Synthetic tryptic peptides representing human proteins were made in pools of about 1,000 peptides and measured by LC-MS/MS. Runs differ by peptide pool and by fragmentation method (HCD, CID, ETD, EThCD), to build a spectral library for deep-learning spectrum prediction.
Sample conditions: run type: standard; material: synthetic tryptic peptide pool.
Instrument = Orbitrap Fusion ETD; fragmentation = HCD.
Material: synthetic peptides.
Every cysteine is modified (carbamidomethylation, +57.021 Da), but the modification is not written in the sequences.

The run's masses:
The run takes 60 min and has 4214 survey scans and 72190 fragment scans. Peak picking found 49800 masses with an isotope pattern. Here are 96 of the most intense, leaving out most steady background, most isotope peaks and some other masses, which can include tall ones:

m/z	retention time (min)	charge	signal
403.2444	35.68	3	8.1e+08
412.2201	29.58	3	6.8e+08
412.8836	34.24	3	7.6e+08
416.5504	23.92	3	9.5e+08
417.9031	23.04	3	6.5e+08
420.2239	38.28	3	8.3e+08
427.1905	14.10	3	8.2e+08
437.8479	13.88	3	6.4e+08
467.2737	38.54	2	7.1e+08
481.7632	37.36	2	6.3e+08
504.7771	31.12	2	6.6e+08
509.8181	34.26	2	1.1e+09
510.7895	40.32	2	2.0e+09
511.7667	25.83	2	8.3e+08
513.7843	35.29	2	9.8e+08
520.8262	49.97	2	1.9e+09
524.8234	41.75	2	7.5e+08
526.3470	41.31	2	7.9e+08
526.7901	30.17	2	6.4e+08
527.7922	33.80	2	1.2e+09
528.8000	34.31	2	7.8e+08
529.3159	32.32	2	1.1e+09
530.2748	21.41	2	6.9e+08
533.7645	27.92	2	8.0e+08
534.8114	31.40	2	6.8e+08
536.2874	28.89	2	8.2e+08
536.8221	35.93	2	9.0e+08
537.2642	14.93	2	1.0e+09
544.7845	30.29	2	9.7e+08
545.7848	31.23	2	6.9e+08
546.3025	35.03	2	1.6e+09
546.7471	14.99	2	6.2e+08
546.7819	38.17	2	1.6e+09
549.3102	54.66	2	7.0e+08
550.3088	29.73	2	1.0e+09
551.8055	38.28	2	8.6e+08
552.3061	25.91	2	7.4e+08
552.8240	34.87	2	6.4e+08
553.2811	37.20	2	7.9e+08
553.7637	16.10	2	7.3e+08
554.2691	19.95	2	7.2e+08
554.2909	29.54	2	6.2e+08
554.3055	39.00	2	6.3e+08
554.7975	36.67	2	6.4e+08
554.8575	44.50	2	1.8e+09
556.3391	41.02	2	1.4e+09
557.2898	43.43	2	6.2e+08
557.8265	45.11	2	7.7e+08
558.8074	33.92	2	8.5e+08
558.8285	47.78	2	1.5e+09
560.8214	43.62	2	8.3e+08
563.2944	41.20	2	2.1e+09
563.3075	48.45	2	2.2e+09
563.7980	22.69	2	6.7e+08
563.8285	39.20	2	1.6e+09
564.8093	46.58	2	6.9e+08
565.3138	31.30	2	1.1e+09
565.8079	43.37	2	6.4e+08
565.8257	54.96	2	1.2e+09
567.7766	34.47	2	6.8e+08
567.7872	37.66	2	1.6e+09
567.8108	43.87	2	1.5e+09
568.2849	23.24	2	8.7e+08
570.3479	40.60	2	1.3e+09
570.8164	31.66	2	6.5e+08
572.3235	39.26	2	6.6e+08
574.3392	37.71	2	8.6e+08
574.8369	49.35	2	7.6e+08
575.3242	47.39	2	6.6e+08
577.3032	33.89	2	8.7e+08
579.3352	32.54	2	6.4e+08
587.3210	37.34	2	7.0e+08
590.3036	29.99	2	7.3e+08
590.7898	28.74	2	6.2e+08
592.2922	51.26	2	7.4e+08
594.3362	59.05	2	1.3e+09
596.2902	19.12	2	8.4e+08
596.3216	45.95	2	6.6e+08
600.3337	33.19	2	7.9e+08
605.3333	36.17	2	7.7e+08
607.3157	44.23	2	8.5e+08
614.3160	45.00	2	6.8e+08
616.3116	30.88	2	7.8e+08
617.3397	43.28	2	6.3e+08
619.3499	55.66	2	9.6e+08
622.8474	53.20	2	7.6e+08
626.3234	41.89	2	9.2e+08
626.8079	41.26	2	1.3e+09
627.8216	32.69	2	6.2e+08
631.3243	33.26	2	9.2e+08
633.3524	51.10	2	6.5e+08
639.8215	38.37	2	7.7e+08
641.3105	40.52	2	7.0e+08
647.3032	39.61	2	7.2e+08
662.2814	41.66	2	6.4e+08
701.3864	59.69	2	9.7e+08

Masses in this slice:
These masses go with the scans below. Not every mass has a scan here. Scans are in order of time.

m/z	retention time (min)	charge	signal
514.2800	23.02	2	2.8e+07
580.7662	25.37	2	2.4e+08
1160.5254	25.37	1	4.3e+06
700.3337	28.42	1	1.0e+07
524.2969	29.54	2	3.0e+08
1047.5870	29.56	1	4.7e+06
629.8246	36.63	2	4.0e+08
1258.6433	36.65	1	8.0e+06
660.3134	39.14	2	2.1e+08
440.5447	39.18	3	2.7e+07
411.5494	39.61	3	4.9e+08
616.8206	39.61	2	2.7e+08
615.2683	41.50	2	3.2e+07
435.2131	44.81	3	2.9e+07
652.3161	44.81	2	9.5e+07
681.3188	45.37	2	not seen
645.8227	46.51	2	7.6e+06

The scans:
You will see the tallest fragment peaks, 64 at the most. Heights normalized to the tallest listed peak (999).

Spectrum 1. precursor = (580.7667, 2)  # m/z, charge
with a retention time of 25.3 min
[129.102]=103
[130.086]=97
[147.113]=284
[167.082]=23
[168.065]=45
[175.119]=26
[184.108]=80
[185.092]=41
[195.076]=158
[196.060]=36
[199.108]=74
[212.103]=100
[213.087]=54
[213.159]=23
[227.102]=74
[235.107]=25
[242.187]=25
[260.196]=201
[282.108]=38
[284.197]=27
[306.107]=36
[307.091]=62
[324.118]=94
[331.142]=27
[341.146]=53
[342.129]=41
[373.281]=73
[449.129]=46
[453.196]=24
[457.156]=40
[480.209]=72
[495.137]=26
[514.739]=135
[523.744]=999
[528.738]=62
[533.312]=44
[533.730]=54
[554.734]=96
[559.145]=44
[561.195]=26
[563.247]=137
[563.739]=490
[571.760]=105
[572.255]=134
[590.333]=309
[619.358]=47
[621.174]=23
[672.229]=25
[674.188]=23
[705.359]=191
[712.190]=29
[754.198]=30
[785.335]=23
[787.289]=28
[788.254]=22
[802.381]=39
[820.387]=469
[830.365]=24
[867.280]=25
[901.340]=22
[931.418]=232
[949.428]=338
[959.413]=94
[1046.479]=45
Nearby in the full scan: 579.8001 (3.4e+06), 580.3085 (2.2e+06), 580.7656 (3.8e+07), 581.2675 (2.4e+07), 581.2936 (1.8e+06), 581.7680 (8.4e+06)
Annotation: y1 = 147.113; y2 = 260.196; y3 = 373.281; y4 = 533.312; y5 = 590.333; y6 = 705.359; y7 = 820.387; y8 = 949.428; y9 = 1046.479; y9++ = 523.744; b2 = 212.103; b3 = 341.146; b7 = 788.254; b8 = 901.340; y1-H2O = 129.102; y1-NH3 = 130.086; y2-H2O = 242.187; y7-H2O = 802.381; y8-H2O = 931.418; y9-H2O++ = 514.739; b2-NH3 = 195.076; b3-NH3 = 324.118; a2 = 184.108; precursor-H2O++ = 571.760; precursor-NH3++ = 572.255; internal PE-CO = 199.108; internal PE = 227.102; internal GCL = 331.142; internal PED = 342.129; internal PEDD = 457.156
Top candidate: NPEDDGCLLK
Reliability: 0.99

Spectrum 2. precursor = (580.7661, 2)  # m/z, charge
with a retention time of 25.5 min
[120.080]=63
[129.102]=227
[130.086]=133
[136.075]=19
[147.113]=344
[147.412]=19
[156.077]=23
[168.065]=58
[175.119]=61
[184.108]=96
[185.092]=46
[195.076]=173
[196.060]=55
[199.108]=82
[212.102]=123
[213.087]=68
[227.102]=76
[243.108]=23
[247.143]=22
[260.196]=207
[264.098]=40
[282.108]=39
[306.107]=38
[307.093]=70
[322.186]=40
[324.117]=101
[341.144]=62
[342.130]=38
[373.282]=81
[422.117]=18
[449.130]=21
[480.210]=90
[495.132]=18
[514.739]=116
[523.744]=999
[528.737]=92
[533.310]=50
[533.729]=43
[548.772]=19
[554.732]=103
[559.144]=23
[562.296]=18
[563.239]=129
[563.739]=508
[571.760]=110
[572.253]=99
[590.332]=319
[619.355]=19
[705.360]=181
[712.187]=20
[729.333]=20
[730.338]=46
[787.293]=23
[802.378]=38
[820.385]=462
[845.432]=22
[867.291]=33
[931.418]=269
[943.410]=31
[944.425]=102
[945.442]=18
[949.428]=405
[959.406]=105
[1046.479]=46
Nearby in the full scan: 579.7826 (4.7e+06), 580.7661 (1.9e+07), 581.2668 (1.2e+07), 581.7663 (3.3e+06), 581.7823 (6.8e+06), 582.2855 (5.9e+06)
The same precursor as scan 1 and at about the same time. The peaks in common include scan 1's y3, y4, y5, y6, y7, y8, y9 and y9++.
Annotation: y1 = 147.113; y2 = 260.196; y3 = 373.282; y4 = 533.310; y5 = 590.332; y6 = 705.360; y7 = 820.385; y8 = 949.428; y9 = 1046.479; y9++ = 523.744; b2 = 212.102; b3 = 341.144; y1-H2O = 129.102; y1-NH3 = 130.086; y7-H2O = 802.378; y8-H2O = 931.418; y9-H2O++ = 514.739; b2-NH3 = 195.076; b3-NH3 = 324.117; a2 = 184.108; precursor-H2O++ = 571.760; precursor-NH3++ = 572.253; internal PE-CO = 199.108; internal PE = 227.102; internal PED = 342.130
Top candidate: NPEDDGCLLK
Reliability: 0.99

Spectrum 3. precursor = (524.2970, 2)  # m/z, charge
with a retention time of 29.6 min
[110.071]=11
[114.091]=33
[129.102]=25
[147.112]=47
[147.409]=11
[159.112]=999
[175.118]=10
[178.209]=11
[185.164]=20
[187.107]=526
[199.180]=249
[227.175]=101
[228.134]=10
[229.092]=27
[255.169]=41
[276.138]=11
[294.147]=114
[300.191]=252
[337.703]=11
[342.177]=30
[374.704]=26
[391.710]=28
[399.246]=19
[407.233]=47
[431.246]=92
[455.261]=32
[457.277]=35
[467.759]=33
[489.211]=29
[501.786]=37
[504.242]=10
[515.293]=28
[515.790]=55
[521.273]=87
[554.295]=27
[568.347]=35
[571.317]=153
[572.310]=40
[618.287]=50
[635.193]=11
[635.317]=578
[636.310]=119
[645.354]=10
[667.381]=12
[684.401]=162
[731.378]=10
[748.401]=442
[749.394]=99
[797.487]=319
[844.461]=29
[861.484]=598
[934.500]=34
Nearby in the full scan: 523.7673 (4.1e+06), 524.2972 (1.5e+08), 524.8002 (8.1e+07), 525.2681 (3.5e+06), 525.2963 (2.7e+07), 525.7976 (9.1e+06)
Annotation: y1 = 147.112; y2 = 294.147; y3 = 407.233; y4 = 521.273; y5 = 635.317; y6 = 748.401; y6++ = 374.704; y7 = 861.484; y7++ = 431.246; b2 = 187.107; b3 = 300.191; y1-H2O = 129.102; y2-H2O = 276.138; y4-CH4SO = 457.277; y4-NH3 = 504.242; y5-CH4SO = 571.317; y5-NH3 = 618.287; y6-CH4SO = 684.401; y6-NH3 = 731.378; y7-CH4SO = 797.487; y7-NH3 = 844.461; y7-CH4SO++ = 399.246; a2 = 159.112; precursor-H2O++ = 515.293; internal LI-CO = 199.180; internal LI = 227.175; internal IN = 228.134; internal NN = 229.092; internal INN = 342.177; internal LINN = 455.261; internal NNLM[Oxidation] = 489.211; y5-CH4SO iso1 = 572.310; y5 iso1 = 636.310; y6 iso1 = 749.394
Top candidate: SVLINNLM[Oxidation]K
Reliability: 0.98

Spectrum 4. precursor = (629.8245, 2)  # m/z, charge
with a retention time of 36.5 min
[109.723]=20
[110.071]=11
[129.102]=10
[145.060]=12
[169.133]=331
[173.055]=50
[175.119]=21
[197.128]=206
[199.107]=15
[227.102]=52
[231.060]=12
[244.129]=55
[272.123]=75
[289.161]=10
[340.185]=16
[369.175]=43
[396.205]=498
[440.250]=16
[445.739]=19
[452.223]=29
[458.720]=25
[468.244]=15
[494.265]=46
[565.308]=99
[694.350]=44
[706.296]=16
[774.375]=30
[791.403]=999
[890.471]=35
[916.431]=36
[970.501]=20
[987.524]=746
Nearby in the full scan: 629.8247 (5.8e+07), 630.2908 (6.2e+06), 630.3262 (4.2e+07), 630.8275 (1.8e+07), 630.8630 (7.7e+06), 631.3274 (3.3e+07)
Annotation: y1 = 175.119; y2 = 289.161; y3 = 452.223; y6 = 791.403; y6++ = 396.205; y7 = 890.471; y7++ = 445.739; y8 = 987.524; y8++ = 494.265; b2 = 173.055; b3 = 272.123; b4 = 369.175; b5 = 468.244; y6-NH3 = 774.375; a2 = 145.060; a3 = 244.129; a5 = 440.250; internal VP-CO = 169.133; internal VP = 197.128; internal PE-CO = 199.107; internal PE = 227.102; internal PEL = 340.185
Top candidate: DGVPVPELYNR
Reliability: 0.99

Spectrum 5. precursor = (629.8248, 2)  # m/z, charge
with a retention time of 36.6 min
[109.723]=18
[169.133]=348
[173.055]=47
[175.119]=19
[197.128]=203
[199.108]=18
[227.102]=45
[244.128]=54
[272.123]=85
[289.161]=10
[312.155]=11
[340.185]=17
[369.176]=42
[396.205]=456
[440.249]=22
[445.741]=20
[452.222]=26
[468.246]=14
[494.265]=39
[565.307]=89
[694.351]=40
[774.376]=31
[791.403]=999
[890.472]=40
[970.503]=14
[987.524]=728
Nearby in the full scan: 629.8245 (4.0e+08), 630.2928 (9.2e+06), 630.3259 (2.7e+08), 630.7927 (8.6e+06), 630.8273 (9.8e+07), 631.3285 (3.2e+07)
Same precursor as scan 4 and at about the same time. The peaks in common include that scan's y2, y3, y6, y6++, y7, y7++, y8 and y8++.
Annotation: y1 = 175.119; y2 = 289.161; y3 = 452.222; y6 = 791.403; y6++ = 396.205; y7 = 890.472; y7++ = 445.741; y8 = 987.524; y8++ = 494.265; b2 = 173.055; b3 = 272.123; b4 = 369.176; b5 = 468.246; y6-NH3 = 774.376; a3 = 244.128; a5 = 440.249; internal VP-CO = 169.133; internal VP = 197.128; internal PE-CO = 199.108; internal PE = 227.102; internal PEL = 340.185
Top candidate: DGVPVPELYNR
Reliability: 0.99

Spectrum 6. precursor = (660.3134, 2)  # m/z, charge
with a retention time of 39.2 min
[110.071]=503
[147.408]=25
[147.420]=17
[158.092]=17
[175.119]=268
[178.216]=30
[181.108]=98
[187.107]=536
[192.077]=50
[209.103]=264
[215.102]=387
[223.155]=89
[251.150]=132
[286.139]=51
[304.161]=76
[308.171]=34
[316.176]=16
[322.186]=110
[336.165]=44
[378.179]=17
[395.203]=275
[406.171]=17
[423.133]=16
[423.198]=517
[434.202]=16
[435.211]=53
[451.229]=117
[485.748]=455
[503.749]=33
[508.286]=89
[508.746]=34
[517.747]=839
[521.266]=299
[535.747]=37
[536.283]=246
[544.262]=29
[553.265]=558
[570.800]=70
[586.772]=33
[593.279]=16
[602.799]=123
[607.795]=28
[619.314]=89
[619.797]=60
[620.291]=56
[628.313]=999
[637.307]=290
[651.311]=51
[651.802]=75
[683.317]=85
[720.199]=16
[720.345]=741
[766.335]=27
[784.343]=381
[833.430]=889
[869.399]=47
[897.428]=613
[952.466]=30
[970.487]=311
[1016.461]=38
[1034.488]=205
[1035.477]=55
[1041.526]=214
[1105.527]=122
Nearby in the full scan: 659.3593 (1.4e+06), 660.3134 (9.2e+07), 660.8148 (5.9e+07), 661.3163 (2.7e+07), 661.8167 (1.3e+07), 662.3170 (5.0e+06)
Annotation: y1 = 175.119; y2 = 304.161; y3 = 451.229; y4 = 637.307; y5 = 784.343; y6 = 897.428; y7 = 1034.488; y7++ = 517.747; y8 = 1105.527; y8++ = 553.265; y9++ = 602.799; b2 = 215.102; b3 = 286.139; b4 = 423.198; b5 = 536.283; b6 = 683.317; b7 = 869.399; b8 = 1016.461; y1-NH3 = 158.092; y3-NH3 = 434.202; y5-CH4SO = 720.345; y5-H2O = 766.335; y6-CH4SO = 833.430; y7-CH4SO = 970.487; y7-CH4SO++ = 485.748; y8-CH4SO = 1041.526; y8-CH4SO++ = 521.266; y8-H2O++ = 544.262; y9-CH4SO++ = 570.800; b6-CH4SO = 619.314; b8-CH4SO = 952.466; a2 = 187.107; a4 = 395.203; a5 = 508.286; precursor-CH4SO++ = 628.313; precursor-H2O++ = 651.311; precursor-NH3++ = 651.802; internal AH-CO = 181.108; internal AH = 209.103; internal HL-CO = 223.155; internal HL = 251.150; internal VAH = 308.171; internal AHL = 322.186; imm. H = 110.071; y7 iso1 = 1035.477
Top candidate: DVAHLM[Oxidation]WFER
Reliability: 0.99

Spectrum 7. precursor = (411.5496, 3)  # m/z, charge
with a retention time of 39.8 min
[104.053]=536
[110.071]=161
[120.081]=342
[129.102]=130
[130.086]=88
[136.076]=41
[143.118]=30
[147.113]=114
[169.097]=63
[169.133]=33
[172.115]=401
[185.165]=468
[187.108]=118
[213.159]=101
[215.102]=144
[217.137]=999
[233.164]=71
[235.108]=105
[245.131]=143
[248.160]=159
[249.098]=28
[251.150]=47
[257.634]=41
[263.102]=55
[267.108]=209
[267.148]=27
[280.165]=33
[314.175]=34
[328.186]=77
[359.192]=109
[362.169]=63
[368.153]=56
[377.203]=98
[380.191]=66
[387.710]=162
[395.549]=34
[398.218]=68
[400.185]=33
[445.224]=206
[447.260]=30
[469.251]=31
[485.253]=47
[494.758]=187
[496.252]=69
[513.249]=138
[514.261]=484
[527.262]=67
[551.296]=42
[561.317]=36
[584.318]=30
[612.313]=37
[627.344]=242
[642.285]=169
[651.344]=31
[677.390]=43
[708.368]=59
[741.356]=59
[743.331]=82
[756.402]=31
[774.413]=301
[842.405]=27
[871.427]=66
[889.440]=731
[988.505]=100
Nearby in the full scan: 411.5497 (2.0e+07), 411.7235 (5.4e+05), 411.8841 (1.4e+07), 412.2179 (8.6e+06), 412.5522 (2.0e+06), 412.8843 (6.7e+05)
Annotation: y1 = 147.113; y2 = 248.160; y3 = 377.203; y4 = 514.261; y4++ = 257.634; y5 = 627.344; y5++ = 314.175; y6 = 774.413; y6++ = 387.710; y7 = 889.440; y7++ = 445.224; y8 = 988.505; y8++ = 494.758; y9++ = 551.296; b2 = 245.131; y1-H2O = 129.102; y1-NH3 = 130.086; y3-H2O = 359.192; y4-H2O = 496.252; y6-H2O = 756.402; y7-H2O = 871.427; a2 = 217.137; internal LV-CO = 185.165; internal VD-CO = 187.108; internal LV = 213.159; internal VD = 215.102; internal DF-CO = 235.108; internal HE-H2O = 249.098; internal LH = 251.150; internal DF = 263.102; internal HE = 267.108; internal LVD = 328.186; internal VDF = 362.169; internal HET = 368.153; internal LHE = 380.191; internal FLH = 398.218; internal DFLH = 513.249; internal FLHE = 527.262; imm. M = 104.053; imm. H = 110.071; imm. F = 120.081
Top candidate: MLVDFLHETK
Reliability: 0.99

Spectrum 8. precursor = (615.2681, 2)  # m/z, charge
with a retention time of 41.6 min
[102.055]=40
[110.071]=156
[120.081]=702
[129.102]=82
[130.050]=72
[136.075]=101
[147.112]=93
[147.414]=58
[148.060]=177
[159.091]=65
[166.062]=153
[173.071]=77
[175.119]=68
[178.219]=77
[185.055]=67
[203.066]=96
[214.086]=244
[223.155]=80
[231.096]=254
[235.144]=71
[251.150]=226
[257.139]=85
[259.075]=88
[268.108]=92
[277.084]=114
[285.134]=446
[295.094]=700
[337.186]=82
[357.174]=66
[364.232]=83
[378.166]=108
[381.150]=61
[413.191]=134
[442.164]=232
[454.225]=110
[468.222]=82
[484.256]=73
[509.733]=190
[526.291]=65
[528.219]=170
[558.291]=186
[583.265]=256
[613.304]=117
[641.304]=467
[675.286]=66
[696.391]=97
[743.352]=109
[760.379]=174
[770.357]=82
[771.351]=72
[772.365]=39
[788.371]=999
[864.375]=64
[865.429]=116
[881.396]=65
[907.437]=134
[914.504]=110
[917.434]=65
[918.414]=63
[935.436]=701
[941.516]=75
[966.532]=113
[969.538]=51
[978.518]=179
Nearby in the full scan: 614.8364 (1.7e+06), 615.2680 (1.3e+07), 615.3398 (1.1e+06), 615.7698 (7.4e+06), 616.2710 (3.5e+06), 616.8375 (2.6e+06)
Annotation: y1 = 148.060; y2 = 295.094; y3 = 442.164; b2 = 285.134; b3 = 413.191; b4 = 528.219; b5 = 641.304; b6 = 788.371; b7 = 935.436; b7++ = 468.222; y1-H2O = 130.050; y2-CH4SO = 231.096; y2-H2O = 277.084; y3-CH4SO = 378.166; y7-CH4SO = 881.396; b6-H2O = 770.357; b6-NH3 = 771.351; b7-H2O = 917.434; b7-NH3 = 918.414; a2 = 257.139; a5 = 613.304; a6 = 760.379; a7 = 907.437; precursor-CH4SO++ = 583.265; internal QDL = 357.174; internal HQD = 381.150; imm. E = 102.055; imm. H = 110.071; imm. F = 120.081; b6-NH3 iso1 = 772.365
Top candidate: FHQDLFFM[Oxidation]E
Reliability: 0.99

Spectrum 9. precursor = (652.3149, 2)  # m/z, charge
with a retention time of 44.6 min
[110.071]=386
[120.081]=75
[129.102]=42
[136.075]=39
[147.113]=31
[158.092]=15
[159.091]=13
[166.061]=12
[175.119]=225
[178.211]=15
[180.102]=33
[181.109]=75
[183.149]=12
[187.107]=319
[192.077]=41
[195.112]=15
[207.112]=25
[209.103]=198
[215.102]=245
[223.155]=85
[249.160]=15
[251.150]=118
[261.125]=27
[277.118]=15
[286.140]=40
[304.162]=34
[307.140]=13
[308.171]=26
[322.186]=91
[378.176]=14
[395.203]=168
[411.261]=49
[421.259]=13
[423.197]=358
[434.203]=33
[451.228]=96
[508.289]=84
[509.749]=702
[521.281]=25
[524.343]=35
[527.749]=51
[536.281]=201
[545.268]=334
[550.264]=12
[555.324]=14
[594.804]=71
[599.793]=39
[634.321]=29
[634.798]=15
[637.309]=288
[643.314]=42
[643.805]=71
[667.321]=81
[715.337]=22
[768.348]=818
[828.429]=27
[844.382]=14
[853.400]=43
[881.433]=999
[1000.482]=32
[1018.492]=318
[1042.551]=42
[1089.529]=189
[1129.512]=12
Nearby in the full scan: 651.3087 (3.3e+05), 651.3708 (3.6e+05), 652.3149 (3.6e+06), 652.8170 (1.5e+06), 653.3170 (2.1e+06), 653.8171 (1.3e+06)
Compared with scan 6, the neutral mass is about 16.00 Da lighter. The peaks in common include scan 6's b2, b3, b4, b5, y1, y2, y3 and y4. Shifted by that mass: that scan's b6 to 667.321, b7 to 853.400, y5 to 768.348, y6 to 881.433, y7 to 1018.492.
Annotation: y1 = 175.119; y2 = 304.162; y3 = 451.228; y4 = 637.309; y5 = 768.348; y6 = 881.433; y7 = 1018.492; y7++ = 509.749; y8 = 1089.529; y8++ = 545.268; y9++ = 594.804; b2 = 215.102; b3 = 286.140; b4 = 423.197; b5 = 536.281; b6 = 667.321; b7 = 853.400; b9 = 1129.512; y1-NH3 = 158.092; y3-NH3 = 434.203; a2 = 187.107; a4 = 395.203; a5 = 508.289; precursor-H2O++ = 643.314; precursor-NH3++ = 643.805; internal AH-CO = 181.109; internal AH = 209.103; internal HL-CO = 223.155; internal HL = 251.150; internal FE = 277.118; internal VAH = 308.171; internal AHL = 322.186; internal VAHL = 421.259; imm. H = 110.071; imm. F = 120.081; imm. W = 159.091
Top candidate: DVAHLMWFER
Reliability: 0.99

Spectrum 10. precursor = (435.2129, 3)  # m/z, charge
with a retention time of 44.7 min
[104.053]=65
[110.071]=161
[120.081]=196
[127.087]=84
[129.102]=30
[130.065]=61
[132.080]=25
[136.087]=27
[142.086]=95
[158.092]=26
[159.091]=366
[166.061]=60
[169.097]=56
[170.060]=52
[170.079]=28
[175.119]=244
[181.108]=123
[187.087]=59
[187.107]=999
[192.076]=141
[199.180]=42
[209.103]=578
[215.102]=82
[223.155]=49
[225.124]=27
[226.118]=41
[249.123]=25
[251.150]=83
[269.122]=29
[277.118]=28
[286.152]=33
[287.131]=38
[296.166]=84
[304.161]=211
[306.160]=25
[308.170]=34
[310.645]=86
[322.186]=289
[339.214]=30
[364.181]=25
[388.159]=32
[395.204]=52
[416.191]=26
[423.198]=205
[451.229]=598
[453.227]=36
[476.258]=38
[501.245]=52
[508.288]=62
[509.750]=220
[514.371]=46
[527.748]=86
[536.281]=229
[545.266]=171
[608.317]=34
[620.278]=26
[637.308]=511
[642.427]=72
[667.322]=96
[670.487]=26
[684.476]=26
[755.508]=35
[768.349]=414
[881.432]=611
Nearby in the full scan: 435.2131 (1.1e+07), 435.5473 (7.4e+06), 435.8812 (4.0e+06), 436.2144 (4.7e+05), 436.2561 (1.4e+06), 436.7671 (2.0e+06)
The same neutral mass as scan 9, in a different charge state and at about the same time. Shared peaks include that scan's y1, y2, y3, y4, y5, y6, y7++ and y8++.
Annotation: y1 = 175.119; y2 = 304.161; y3 = 451.229; y3++ = 226.118; y4 = 637.308; y5 = 768.349; y6 = 881.432; y7++ = 509.750; y8++ = 545.266; b2 = 215.102; b4 = 423.198; b5 = 536.281; b6 = 667.322; y1-NH3 = 158.092; y2-H2O = 286.152; y2-NH3 = 287.131; y4-NH3 = 620.278; y4-NH3++ = 310.645; a2 = 187.107; a4 = 395.204; a5 = 508.288; internal AH-CO = 181.108; internal AH = 209.103; internal HL-CO = 223.155; internal FE-CO = 249.123; internal HL = 251.150; internal FE = 277.118; internal VAH = 308.170; internal AHL = 322.186; internal AHLM = 453.227; imm. M = 104.053; imm. H = 110.071; imm. F = 120.081; imm. W = 159.091
Top candidate: DVAHLMWFER
Reliability: 0.99

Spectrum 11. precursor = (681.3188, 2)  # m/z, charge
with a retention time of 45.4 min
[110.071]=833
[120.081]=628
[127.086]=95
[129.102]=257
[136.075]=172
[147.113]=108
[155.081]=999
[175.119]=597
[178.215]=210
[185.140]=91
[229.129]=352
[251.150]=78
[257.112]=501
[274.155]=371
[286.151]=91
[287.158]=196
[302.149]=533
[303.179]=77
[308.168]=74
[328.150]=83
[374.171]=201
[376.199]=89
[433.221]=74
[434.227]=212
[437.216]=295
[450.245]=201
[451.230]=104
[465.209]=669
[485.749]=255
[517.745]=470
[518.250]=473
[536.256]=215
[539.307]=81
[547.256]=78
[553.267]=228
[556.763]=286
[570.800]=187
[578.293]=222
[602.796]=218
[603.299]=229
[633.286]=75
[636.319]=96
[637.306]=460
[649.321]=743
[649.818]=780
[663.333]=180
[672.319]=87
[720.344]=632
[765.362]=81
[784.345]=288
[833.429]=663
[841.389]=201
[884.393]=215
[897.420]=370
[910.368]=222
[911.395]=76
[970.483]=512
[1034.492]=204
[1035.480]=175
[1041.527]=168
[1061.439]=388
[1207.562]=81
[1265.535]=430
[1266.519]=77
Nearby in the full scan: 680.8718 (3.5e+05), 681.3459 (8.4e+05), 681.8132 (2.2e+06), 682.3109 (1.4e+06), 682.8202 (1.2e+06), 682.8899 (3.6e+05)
Relative to scan 6, the neutral mass is about 42.01 Da heavier. Recurring here: scan 6's y3, y4, y5, y6, y7, y7++, y8++ and y9++. Shifted by that mass: that scan's b2 to 257.112, b3 to 328.150, b4 to 465.209, b5 to 578.293, b7 to 911.395.
Annotation: y1 = 175.119; y3 = 451.230; y4 = 637.306; y5 = 784.345; y6 = 897.420; y7 = 1034.492; y7++ = 517.745; y8++ = 553.267; y9++ = 602.796; b2 = 257.112; b3 = 328.150; b4 = 465.209; b5 = 578.293; b7 = 911.395; y2-H2O = 286.151; y3-H2O = 433.221; y5-CH4SO = 720.344; y6-CH4SO = 833.429; y7-CH4SO = 970.483; y7-CH4SO++ = 485.749; y8-CH4SO = 1041.527; y9-CH4SO++ = 570.800; a4 = 437.216; precursor-CH4SO++ = 649.321; precursor-H2O++ = 672.319; internal VAH = 308.168; imm. H = 110.071; imm. F = 120.081; y7++ iso1 = 518.250; y9++ iso1 = 603.299; precursor-CH4SO++ iso1 = 649.818; y7 iso1 = 1035.480
Top candidate: [Acetyl]-DVAHLM[Oxidation]WFER
Reliability: 0.80

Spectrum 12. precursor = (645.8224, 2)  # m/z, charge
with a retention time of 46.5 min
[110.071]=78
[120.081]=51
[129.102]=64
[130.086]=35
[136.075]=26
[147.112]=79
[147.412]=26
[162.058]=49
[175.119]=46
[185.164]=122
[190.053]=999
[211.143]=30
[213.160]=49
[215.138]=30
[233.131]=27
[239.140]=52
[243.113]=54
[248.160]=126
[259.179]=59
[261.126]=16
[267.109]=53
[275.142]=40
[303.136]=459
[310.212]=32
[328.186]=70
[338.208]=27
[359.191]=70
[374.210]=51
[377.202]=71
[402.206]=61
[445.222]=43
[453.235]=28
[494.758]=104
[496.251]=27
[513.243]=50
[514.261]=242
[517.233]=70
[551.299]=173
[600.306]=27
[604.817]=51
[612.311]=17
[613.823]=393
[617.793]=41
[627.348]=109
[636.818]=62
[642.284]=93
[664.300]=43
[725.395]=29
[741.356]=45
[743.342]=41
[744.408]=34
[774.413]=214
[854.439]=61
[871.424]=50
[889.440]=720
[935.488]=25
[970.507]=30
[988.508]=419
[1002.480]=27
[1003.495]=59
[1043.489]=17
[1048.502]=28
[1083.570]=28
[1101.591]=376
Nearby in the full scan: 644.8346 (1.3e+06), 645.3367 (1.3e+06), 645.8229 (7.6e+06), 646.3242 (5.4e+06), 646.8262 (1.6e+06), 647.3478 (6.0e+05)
Against scan 7, the neutral mass is about 58.00 Da heavier. Shared peaks include that scan's y4, y5, y6, y7, y7++, y8, y8++ and y9++. Moved by the same mass: scan 7's b2 to 303.136.
Annotation: y1 = 147.112; y2 = 248.160; y3 = 377.202; y4 = 514.261; y5 = 627.348; y6 = 774.413; y7 = 889.440; y7++ = 445.222; y8 = 988.508; y8++ = 494.758; y9 = 1101.591; y9++ = 551.299; b1 = 190.053; b2 = 303.136; b3 = 402.206; b4 = 517.233; b5 = 664.300; b8 = 1043.489; y1-H2O = 129.102; y1-NH3 = 130.086; y3-H2O = 359.191; y4-H2O = 496.251; y7-H2O = 871.424; b2-CH4SO = 239.140; b3-CH4SO = 338.208; b4-CH4SO = 453.235; b5-CH4SO = 600.306; b8-H2O++ = 513.243; a1 = 162.058; a2 = 275.142; a3 = 374.210; precursor-CH4SO++ = 613.823; precursor-H2O++ = 636.818; internal LV-CO = 185.164; internal LV = 213.160; internal HE = 267.109; internal LVD = 328.186; imm. H = 110.071; imm. F = 120.081
Top candidate: [Acetyl]-M[Oxidation]LVDFLHETK
Reliability: 0.90

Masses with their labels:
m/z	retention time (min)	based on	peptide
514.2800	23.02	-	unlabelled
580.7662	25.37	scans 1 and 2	NPEDDGCLLK
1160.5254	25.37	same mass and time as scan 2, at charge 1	NPEDDGCLLK
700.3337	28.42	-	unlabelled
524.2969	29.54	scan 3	SVLINNLM[Oxidation]K
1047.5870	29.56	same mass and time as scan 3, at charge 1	SVLINNLM[Oxidation]K
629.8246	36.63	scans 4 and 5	DGVPVPELYNR
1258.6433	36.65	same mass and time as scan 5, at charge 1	DGVPVPELYNR
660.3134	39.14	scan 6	DVAHLM[Oxidation]WFER
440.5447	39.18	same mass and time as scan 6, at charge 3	DVAHLM[Oxidation]WFER
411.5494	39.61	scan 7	MLVDFLHETK
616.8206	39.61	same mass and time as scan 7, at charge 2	MLVDFLHETK
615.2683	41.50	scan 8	FHQDLFFM[Oxidation]E
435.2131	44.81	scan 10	DVAHLMWFER
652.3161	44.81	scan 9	DVAHLMWFER
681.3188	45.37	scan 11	[Acetyl]-DVAHLM[Oxidation]WFER (uncertain)
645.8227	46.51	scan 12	[Acetyl]-M[Oxidation]LVDFLHETK